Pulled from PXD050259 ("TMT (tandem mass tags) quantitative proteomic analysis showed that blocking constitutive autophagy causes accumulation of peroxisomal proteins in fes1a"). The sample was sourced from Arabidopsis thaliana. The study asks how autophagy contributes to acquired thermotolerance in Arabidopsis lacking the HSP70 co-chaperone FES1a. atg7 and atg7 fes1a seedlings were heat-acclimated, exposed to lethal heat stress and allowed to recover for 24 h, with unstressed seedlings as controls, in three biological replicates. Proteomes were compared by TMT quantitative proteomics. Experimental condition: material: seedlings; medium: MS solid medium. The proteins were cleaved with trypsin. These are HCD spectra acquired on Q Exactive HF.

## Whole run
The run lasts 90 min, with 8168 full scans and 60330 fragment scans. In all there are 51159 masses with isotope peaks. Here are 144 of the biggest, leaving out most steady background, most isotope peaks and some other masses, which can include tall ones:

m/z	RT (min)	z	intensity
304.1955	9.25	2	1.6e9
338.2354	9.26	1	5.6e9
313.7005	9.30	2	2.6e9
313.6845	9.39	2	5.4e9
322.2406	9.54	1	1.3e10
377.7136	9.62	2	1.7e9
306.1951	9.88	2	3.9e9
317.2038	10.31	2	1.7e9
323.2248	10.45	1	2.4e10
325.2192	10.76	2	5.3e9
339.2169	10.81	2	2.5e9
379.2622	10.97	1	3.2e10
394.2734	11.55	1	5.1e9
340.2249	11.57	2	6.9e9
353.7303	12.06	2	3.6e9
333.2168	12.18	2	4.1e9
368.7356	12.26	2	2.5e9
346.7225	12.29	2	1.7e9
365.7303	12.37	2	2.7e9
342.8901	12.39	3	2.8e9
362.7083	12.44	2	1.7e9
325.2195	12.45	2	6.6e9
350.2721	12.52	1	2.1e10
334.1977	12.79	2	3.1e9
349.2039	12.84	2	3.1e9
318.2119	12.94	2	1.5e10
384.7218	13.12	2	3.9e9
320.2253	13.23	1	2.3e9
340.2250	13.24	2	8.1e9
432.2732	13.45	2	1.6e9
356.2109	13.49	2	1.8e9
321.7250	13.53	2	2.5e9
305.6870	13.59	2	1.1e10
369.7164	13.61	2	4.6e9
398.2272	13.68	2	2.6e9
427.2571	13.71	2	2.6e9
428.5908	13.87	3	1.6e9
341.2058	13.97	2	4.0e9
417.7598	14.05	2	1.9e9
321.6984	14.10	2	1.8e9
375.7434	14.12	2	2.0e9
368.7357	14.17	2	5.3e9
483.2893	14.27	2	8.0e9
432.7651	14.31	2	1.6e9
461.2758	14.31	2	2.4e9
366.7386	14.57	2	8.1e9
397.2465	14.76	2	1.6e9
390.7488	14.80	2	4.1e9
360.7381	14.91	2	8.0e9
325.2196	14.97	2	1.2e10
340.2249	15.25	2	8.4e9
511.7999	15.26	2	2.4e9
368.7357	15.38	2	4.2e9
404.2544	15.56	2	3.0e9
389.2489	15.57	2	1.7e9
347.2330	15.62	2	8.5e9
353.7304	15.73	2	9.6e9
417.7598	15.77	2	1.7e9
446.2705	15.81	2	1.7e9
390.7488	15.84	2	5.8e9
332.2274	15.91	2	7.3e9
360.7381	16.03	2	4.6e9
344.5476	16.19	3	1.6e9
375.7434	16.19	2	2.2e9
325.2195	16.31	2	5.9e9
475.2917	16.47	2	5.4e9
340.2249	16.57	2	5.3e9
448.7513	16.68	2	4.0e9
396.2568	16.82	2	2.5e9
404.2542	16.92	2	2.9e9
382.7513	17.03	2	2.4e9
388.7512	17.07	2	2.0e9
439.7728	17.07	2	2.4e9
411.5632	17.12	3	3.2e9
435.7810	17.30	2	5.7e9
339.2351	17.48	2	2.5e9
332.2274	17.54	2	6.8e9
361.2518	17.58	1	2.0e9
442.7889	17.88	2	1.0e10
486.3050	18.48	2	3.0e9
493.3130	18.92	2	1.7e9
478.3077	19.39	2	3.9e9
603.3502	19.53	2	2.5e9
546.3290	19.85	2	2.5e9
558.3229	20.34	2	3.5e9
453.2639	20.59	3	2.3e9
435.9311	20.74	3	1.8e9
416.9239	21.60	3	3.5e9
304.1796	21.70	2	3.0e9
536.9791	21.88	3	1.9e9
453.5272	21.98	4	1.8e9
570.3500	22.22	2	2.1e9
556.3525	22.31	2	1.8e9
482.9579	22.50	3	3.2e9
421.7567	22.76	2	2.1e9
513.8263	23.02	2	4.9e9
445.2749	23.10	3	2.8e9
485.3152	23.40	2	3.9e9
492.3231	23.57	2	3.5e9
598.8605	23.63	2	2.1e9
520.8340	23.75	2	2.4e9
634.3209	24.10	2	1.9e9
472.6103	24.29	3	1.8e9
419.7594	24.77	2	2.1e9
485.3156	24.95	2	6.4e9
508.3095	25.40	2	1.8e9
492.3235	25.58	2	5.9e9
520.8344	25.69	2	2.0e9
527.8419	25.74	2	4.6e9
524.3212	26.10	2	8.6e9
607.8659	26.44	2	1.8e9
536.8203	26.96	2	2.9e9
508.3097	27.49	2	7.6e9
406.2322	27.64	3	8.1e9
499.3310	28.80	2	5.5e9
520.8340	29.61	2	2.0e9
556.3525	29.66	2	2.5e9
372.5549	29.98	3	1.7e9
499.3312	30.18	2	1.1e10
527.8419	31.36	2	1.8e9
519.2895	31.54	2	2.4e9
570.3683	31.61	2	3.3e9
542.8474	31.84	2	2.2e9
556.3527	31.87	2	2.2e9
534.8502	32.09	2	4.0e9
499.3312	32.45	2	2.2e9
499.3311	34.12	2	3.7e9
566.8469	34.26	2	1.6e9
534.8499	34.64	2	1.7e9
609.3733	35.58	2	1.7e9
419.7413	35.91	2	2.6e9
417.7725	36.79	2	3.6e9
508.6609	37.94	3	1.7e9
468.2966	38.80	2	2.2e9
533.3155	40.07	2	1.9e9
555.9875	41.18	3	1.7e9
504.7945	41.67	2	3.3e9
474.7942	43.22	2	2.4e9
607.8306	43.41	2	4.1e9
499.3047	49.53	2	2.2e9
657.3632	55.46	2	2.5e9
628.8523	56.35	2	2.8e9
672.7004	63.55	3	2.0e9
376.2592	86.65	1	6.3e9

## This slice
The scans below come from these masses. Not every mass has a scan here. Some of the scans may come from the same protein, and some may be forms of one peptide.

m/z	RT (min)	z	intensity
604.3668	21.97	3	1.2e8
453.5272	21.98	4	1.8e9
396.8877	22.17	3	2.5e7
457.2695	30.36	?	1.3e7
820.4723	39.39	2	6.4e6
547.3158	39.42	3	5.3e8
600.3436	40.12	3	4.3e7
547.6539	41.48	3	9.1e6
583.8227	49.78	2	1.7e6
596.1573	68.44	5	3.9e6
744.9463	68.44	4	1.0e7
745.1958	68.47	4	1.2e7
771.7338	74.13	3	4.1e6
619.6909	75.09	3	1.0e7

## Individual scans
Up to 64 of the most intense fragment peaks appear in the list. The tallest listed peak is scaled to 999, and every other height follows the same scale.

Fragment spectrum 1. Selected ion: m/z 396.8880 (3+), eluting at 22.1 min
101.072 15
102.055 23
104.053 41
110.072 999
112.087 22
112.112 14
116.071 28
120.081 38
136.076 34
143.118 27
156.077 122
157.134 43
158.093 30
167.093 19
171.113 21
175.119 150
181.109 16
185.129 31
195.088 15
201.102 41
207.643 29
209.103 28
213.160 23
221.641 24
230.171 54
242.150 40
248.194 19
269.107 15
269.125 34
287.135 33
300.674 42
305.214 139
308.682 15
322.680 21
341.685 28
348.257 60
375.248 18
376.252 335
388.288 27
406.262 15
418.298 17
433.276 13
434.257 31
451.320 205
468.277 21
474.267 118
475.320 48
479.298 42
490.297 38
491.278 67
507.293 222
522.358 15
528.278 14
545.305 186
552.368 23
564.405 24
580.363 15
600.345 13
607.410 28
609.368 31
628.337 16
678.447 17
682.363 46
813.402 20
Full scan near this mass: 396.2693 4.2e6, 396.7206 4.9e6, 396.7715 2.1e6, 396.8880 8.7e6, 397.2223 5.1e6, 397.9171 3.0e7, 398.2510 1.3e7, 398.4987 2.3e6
Suggested sequence: (tmtpro)-AMHAGLER (prob. 0.99)
Ion assignments:
* 175.119 = y1
* 474.267 = y4
* 545.305 = y5
* 682.363 = y6
* 341.685 = y6^2
* 813.402 = y7
* 376.252 = b1
* 507.293 = b2
* 322.680 = b3^2
* 158.093 = y1-17
* 287.135 = y2-17
* 528.278 = y5-17
* 348.257 = a1
* 479.298 = a2
* 143.118 = internal-GL-28
* 171.113 = internal-GL
* 181.109 = internal-HA-28
* 209.103 = internal-HA
* 242.150 = internal-AGL
* 269.107 = internal-MH
* 102.055 = imm E
* 104.053 = imm M
* 110.072 = imm H
* 112.087 = imm R-17
* 305.214 = intact tag

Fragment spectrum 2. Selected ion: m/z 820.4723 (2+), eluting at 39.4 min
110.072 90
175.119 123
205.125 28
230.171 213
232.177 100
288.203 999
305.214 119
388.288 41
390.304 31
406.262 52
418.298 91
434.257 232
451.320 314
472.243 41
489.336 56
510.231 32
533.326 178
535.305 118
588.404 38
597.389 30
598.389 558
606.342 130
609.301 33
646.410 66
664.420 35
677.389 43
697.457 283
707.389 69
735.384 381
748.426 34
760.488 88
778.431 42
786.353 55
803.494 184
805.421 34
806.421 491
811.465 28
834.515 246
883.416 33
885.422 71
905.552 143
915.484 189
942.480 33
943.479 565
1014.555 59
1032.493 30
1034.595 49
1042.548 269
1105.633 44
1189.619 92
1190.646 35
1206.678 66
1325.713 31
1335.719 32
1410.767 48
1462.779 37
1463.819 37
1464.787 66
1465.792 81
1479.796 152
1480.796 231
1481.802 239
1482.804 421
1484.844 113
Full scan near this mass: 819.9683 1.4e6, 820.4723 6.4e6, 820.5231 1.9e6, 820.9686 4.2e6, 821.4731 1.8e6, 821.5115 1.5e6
Suggested sequence: (tmtpro)-ETAEAHVFK(tmtpro) (prob. 0.99)
Ion assignments:
* 451.320 = y1
* 598.389 = y2
* 697.457 = y3
* 834.515 = y4
* 905.552 = y5
* 1034.595 = y6
* 1105.633 = y7
* 1206.678 = y8
* 434.257 = b1
* 535.305 = b2
* 606.342 = b3
* 735.384 = b4
* 806.421 = b5
* 943.479 = b6
* 472.243 = b6^2
* 1042.548 = b7
* 1189.619 = b8
* 406.262 = a1
* 707.389 = a4
* 778.431 = a5
* 915.484 = a6
* 1014.555 = a7
* 811.465 = p-18^2
* 110.072 = imm H
* 305.214 = intact tag

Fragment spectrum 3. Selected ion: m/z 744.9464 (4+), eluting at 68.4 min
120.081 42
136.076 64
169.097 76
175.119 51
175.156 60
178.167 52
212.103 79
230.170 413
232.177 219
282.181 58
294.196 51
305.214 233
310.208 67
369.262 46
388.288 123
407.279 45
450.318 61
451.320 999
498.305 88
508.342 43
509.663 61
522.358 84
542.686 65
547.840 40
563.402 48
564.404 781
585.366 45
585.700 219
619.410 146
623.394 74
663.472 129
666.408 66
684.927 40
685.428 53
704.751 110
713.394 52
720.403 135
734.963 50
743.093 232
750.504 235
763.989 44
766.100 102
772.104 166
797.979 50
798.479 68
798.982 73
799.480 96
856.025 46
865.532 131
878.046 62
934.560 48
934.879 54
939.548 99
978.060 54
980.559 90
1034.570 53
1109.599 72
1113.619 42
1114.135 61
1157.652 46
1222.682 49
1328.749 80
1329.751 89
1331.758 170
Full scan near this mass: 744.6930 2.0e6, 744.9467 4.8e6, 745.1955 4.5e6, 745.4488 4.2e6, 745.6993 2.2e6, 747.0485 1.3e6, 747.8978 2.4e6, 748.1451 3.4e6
Suggested sequence: (tmtpro)-K(tmtpro)EEVK(tmtpro)VEIEDDSVLK(tmtpro) (prob. 0.99)
Ion assignments:
* 451.320 = y1
* 564.404 = y2
* 663.472 = y3
* 750.504 = y4
* 865.532 = y5
* 980.559 = y6
* 1109.599 = y7
* 1222.682 = y8
* 369.262 = b1^2
* 498.305 = b3^2
* 547.840 = b4^2
* 763.989 = b5^2
* 509.663 = b5^3
* 542.686 = b6^3
* 878.046 = b7^2
* 585.700 = b7^3
* 623.394 = b8^3
* 666.408 = b9^3
* 704.751 = b10^3
* 1114.135 = b11^2
* 743.093 = b11^3
* 1157.652 = b12^2
* 772.104 = b12^3
* 305.214 = intact tag

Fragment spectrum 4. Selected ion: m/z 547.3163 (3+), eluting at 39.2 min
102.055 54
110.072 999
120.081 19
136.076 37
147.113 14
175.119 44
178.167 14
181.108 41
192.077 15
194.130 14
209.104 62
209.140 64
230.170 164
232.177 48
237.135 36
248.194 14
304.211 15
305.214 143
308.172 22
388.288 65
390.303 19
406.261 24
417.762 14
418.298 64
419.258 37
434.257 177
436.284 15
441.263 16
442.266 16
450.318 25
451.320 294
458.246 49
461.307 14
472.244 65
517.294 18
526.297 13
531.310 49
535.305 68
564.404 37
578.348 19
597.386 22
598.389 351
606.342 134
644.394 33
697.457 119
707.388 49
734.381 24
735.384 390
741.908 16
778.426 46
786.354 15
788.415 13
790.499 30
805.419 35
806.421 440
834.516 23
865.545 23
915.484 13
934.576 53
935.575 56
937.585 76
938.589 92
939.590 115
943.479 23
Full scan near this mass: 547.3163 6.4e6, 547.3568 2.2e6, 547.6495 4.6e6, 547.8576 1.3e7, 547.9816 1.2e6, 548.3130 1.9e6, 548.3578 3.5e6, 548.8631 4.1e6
The same neutral mass as scan 2, in a different charge state and at about the same time. Recurring here: that scan's b4, b5, b6, b6^2, y1, y2, y3 and y4.
Suggested sequence: (tmtpro)-ETAEAHVFK(tmtpro) (prob. 0.99)
Ion assignments:
* 451.320 = y1
* 598.389 = y2
* 697.457 = y3
* 834.516 = y4
* 417.762 = y4^2
* 434.257 = b1
* 535.305 = b2
* 606.342 = b3
* 735.384 = b4
* 806.421 = b5
* 943.479 = b6
* 472.244 = b6^2
* 517.294 = b2-18
* 788.415 = b5-18
* 406.261 = a1
* 578.348 = a3
* 707.388 = a4
* 778.426 = a5
* 915.484 = a6
* 181.108 = internal-AH-28
* 209.104 = internal-AH
* 209.140 = internal-HV-28
* 237.135 = internal-HV
* 308.172 = internal-AHV
* 102.055 = imm E
* 110.072 = imm H
* 120.081 = imm F
* 305.214 = intact tag

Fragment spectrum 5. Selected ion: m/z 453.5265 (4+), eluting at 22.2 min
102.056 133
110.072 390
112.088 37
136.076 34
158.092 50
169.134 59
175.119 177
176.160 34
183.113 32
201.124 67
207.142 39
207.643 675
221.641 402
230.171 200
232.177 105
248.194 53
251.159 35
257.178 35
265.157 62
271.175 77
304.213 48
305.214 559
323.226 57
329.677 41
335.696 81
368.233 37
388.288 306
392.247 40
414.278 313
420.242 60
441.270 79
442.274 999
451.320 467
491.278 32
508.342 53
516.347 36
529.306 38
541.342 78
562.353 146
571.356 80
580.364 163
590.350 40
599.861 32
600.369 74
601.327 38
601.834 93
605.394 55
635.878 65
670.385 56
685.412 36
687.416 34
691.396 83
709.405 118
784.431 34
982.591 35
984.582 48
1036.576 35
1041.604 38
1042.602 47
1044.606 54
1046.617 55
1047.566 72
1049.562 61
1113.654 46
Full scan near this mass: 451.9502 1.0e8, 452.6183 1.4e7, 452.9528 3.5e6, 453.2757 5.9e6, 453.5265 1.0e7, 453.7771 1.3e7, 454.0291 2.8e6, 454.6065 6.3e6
Suggested sequence: (tmtpro)-HVEK(tmtpro)EEK(tmtpro) (prob. 0.99)
Ion assignments:
* 451.320 = y1
* 580.364 = y2
* 709.405 = y3
* 571.356 = y4^2
* 635.878 = y5^2
* 685.412 = y6^2
* 442.274 = b1
* 221.641 = b1^2
* 541.342 = b2
* 271.175 = b2^2
* 670.385 = b3
* 335.696 = b3^2
* 368.233 = b4^3
* 562.353 = y2-18
* 691.396 = y3-18
* 414.278 = a1
* 102.056 = imm E
* 110.072 = imm H
* 305.214 = intact tag

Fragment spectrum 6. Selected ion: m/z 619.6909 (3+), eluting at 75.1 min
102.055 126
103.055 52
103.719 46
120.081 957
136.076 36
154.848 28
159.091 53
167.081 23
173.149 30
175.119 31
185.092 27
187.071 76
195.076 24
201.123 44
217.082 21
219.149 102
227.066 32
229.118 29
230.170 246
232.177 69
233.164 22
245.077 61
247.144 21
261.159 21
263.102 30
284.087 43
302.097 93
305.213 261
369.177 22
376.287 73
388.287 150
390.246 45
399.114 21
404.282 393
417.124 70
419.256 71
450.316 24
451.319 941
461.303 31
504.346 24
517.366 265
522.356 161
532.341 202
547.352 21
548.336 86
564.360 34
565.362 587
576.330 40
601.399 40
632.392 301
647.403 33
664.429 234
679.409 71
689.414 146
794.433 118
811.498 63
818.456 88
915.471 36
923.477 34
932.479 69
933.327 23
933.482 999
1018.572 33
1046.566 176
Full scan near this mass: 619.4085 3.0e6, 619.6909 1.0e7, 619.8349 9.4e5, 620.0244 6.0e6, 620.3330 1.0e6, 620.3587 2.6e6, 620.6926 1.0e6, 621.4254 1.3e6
Suggested sequence: (tmtpro)-VIDGEDLFVNK(tmtpro) (prob. 0.99)
Ion assignments:
* 451.319 = y1
* 565.362 = y2
* 664.429 = y3
* 811.498 = y4
* 404.282 = b1
* 517.366 = b2
* 632.392 = b3
* 689.414 = b4
* 818.456 = b5
* 933.482 = b6
* 1046.566 = b7
* 547.352 = y2-18
* 548.336 = y2-17
* 647.403 = y3-17
* 915.471 = b6-18
* 376.287 = a1
* 1018.572 = a7
* 187.071 = internal-GE
* 201.123 = internal-ID-28
* 217.082 = internal-ED-28
* 219.149 = internal-FV-28
* 227.066 = internal-ED-18
* 229.118 = internal-ID
* 233.164 = internal-LF-28
* 245.077 = internal-ED
* 247.144 = internal-FV
* 261.159 = internal-LF
* 284.087 = internal-DGE-18
* 302.097 = internal-DGE
* 417.124 = internal-DGED
* 102.055 = imm E
* 120.081 = imm F
* 305.213 = intact tag

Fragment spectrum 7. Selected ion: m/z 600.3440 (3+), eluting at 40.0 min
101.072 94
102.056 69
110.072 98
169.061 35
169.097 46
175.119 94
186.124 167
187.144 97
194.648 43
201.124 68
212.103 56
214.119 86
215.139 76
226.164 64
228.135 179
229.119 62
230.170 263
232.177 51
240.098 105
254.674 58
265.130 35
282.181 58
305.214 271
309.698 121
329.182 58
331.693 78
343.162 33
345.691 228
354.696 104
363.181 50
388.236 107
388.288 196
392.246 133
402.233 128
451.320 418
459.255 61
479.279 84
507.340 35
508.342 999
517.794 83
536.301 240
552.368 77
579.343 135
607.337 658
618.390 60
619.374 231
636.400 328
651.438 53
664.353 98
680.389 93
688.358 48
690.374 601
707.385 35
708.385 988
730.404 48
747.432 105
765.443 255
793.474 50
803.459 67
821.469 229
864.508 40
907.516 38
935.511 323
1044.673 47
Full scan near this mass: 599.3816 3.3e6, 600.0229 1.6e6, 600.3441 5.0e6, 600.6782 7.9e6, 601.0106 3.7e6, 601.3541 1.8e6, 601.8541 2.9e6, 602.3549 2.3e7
Suggested sequence: (tmtpro)-SSGATLNVEQGK(tmtpro) (prob. 0.99)
Ion assignments:
* 451.320 = y1
* 226.164 = y1^2
* 508.342 = y2
* 254.674 = y2^2
* 636.400 = y3
* 765.443 = y4
* 864.508 = y5
* 392.246 = b1
* 479.279 = b2
* 536.301 = b3
* 607.337 = b4
* 708.385 = b5
* 821.469 = b6
* 935.511 = b7
* 618.390 = y3-18
* 619.374 = y3-17
* 747.432 = y4-18
* 690.374 = b5-18
* 803.459 = b6-18
* 579.343 = a4
* 680.389 = a5
* 793.474 = a6
* 907.516 = a7
* 186.124 = internal-NV-28
* 187.144 = internal-TL-28
* 201.124 = internal-VE-28
* 214.119 = internal-NV
* 215.139 = internal-TL
* 228.135 = internal-LN
* 229.119 = internal-VE
* 329.182 = internal-TLN
* 343.162 = internal-NVE
* 101.072 = imm Q
* 102.056 = imm E
* 305.214 = intact tag

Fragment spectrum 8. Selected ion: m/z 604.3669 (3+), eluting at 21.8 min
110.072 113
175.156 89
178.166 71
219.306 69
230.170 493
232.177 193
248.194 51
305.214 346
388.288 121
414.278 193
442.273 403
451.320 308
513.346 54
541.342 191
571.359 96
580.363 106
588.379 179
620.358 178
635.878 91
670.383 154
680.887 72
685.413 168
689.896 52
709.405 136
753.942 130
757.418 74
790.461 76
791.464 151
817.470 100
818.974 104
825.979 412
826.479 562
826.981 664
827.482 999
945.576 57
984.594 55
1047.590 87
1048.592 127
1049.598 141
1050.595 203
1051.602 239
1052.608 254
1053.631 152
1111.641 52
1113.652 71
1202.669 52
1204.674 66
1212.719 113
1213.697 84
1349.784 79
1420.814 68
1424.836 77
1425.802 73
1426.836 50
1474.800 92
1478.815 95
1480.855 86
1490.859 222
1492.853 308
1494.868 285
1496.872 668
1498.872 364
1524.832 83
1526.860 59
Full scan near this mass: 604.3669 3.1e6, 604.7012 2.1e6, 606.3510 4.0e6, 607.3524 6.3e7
The same neutral mass as scan 5, in a different charge state and at about the same time. Recurring here: that scan's b2, b3, y1, y2, y3, y4^2, y5^2 and y6^2.
Suggested sequence: (tmtpro)-HVEK(tmtpro)EEK(tmtpro) (prob. 0.99)
Ion assignments:
* 451.320 = y1
* 580.363 = y2
* 709.405 = y3
* 571.359 = y4^2
* 635.878 = y5^2
* 685.413 = y6^2
* 442.273 = b1
* 541.342 = b2
* 670.383 = b3
* 680.887 = b6^2
* 414.278 = a1
* 513.346 = a2
* 110.072 = imm H
* 305.214 = intact tag

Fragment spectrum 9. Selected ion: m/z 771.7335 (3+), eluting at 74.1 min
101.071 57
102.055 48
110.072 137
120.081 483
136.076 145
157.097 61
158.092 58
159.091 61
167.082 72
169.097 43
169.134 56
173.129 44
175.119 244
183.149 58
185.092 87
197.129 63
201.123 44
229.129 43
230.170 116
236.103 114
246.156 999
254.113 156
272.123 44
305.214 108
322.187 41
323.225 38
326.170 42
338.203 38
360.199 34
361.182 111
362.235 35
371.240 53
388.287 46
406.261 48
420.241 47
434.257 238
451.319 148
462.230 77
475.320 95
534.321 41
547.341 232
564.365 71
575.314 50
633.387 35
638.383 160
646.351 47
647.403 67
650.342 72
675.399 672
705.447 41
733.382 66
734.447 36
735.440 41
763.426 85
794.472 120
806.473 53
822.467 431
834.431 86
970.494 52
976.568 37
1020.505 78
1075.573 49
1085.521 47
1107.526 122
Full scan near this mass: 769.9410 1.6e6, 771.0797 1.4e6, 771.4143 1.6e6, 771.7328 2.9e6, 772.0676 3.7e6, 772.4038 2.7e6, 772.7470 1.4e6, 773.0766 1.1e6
Suggested sequence: (tmtpro)-ELQFPSSLSGETSAITN(deam)AR (prob. 0.99)
Ion assignments:
* 175.119 = y1
* 246.156 = y2
* 361.182 = y3
* 462.230 = y4
* 575.314 = y5
* 646.351 = y6
* 733.382 = y7
* 834.431 = y8
* 1107.526 = y11
* 434.257 = b1
* 547.341 = b2
* 675.399 = b3
* 822.467 = b4
* 158.092 = y1-17
* 229.129 = y2-17
* 1075.573 = b7-18
* 406.261 = a1
* 647.403 = a3
* 794.472 = a4
* 157.097 = internal-PS-28
* 167.082 = internal-PS-18
* 173.129 = internal-SL-28
* 185.092 = internal-PS
* 201.123 = internal-SL
* 254.113 = internal-PSS-18
* 272.123 = internal-PSS
* 101.071 = imm Q
* 102.055 = imm E
* 120.081 = imm F
* 305.214 = intact tag

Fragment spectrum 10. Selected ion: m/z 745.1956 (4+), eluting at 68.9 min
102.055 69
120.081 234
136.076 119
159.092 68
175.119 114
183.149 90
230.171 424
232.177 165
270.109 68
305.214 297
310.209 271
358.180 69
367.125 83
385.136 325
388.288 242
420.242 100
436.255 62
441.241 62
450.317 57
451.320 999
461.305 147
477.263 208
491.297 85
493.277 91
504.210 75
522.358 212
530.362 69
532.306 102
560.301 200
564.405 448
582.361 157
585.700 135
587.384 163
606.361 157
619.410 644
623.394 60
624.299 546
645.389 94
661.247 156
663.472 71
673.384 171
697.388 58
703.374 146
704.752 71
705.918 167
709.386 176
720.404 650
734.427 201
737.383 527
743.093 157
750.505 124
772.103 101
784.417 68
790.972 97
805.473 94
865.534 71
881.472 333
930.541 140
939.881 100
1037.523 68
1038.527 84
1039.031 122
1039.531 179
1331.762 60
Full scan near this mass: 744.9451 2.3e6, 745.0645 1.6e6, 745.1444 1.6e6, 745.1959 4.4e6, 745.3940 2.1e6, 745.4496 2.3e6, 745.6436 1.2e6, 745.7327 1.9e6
Suggested sequence: (tmtpro)-K(tmtpro)EEVK(tmtpro)VEIEDDSVLK(tmtpro) at M+1 (prob. 0.99)
Ion assignments:
* 451.320 = y1
* 564.405 = y2
* 663.472 = y3
* 750.505 = y4
* 865.534 = y5
* 585.700 = b7^3
* 623.394 = b8^3
* 704.752 = b10^3
* 743.093 = b11^3
* 772.103 = b12^3
* 102.055 = imm E
* 305.214 = intact tag

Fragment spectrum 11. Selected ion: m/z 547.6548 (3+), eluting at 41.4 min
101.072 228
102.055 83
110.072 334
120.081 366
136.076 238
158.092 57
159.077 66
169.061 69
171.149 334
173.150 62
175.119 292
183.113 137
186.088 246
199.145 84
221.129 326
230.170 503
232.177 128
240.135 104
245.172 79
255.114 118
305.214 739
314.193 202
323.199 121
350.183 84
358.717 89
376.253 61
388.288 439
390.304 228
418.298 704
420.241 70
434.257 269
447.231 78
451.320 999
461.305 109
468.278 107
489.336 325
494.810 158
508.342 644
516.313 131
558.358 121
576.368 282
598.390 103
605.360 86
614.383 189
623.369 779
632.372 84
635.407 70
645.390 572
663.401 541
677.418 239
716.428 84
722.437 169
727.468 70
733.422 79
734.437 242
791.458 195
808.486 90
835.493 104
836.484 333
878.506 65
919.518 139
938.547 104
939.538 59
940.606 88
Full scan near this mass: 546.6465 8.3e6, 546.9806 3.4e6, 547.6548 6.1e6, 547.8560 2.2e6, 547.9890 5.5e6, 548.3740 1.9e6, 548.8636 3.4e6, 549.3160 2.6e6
Suggested sequence: (tmtpro)-LASSAGQVDGK(tmtpro) (prob. 0.99)
Ion assignments:
* 451.320 = y1
* 508.342 = y2
* 623.369 = y3
* 722.437 = y4
* 418.298 = b1
* 489.336 = b2
* 576.368 = b3
* 663.401 = b4
* 734.437 = b5
* 791.458 = b6
* 919.518 = b7
* 605.360 = y3-18
* 558.358 = b3-18
* 645.390 = b4-18
* 716.428 = b5-18
* 390.304 = a1
* 635.407 = a4
* 158.092 = internal-GQ-28
* 159.077 = internal-AS
* 186.088 = internal-GQ
* 101.072 = imm Q
* 305.214 = intact tag

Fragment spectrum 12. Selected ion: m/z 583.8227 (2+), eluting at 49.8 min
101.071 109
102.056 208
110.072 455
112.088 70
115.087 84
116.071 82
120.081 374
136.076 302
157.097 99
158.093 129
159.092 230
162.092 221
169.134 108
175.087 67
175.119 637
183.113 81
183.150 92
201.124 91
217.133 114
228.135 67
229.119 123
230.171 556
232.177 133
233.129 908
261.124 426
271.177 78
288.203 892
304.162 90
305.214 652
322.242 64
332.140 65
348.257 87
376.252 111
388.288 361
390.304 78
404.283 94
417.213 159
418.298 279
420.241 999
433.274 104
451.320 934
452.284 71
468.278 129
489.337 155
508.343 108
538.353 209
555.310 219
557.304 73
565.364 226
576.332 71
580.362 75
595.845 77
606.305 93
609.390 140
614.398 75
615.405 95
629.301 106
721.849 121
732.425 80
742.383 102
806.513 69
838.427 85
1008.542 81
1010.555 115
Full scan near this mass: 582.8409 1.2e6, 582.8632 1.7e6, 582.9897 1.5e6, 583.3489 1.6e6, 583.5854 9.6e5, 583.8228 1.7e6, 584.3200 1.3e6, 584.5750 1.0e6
Suggested sequence: unknown

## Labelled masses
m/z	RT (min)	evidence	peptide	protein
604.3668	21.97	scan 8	(tmtpro)-HVEK(tmtpro)EEK(tmtpro)	HSP17.8 (or a close relative)
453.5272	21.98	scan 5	(tmtpro)-HVEK(tmtpro)EEK(tmtpro)	HSP17.8 (or a close relative)
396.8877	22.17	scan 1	(tmtpro)-AMHAGLER	hypothetical protein (A0A7G2F6H5)
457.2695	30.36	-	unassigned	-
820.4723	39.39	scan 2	(tmtpro)-ETAEAHVFK(tmtpro)	HSP17.8 (or a close relative)
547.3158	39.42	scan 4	(tmtpro)-ETAEAHVFK(tmtpro)	HSP17.8 (or a close relative)
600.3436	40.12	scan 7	(tmtpro)-SSGATLNVEQGK(tmtpro)	hypothetical protein (A0A178WJJ9)
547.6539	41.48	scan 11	(tmtpro)-LASSAGQVDGK(tmtpro)	hypothetical protein (A0A178WJJ9)
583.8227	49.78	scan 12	unassigned	-
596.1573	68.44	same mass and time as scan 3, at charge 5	(tmtpro)-K(tmtpro)EEVK(tmtpro)VEIEDDSVLK(tmtpro)	HSP17.8 (or a close relative)
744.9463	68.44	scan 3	(tmtpro)-K(tmtpro)EEVK(tmtpro)VEIEDDSVLK(tmtpro)	HSP17.8 (or a close relative)
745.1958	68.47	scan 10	(tmtpro)-K(tmtpro)EEVK(tmtpro)VEIEDDSVLK(tmtpro) at M+1	HSP17.8 (or a close relative)
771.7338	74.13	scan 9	(tmtpro)-ELQFPSSLSGETSAITN(deam)AR	HSP17.8
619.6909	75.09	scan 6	(tmtpro)-VIDGEDLFVNK(tmtpro)	hypothetical protein (A0A7G2F6H5)

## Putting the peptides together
- Scans 1 and 6: 2 peptides of hypothetical protein (AT9943_LOCUS18057, A0A7G2F6H5). These scans cover residues 106-113 and 329-339 of its 355 residues.
- Scans 2, 3, 4, 5, 8, 9 and 10: 4 peptides of 17.8 kDa class I heat shock protein (HSP17.8, Q9LNW0). These scans cover residues 31-49, 54-62, 70-84 and 90-96 of its 157 residues. 3 of the peptides could also come from a close relative.
- Scans 7 and 11: 2 peptides of hypothetical protein (AXX17_At1g70610, A0A178WJJ9). These scans cover residues 198-209 and 352-362 of its 541 residues.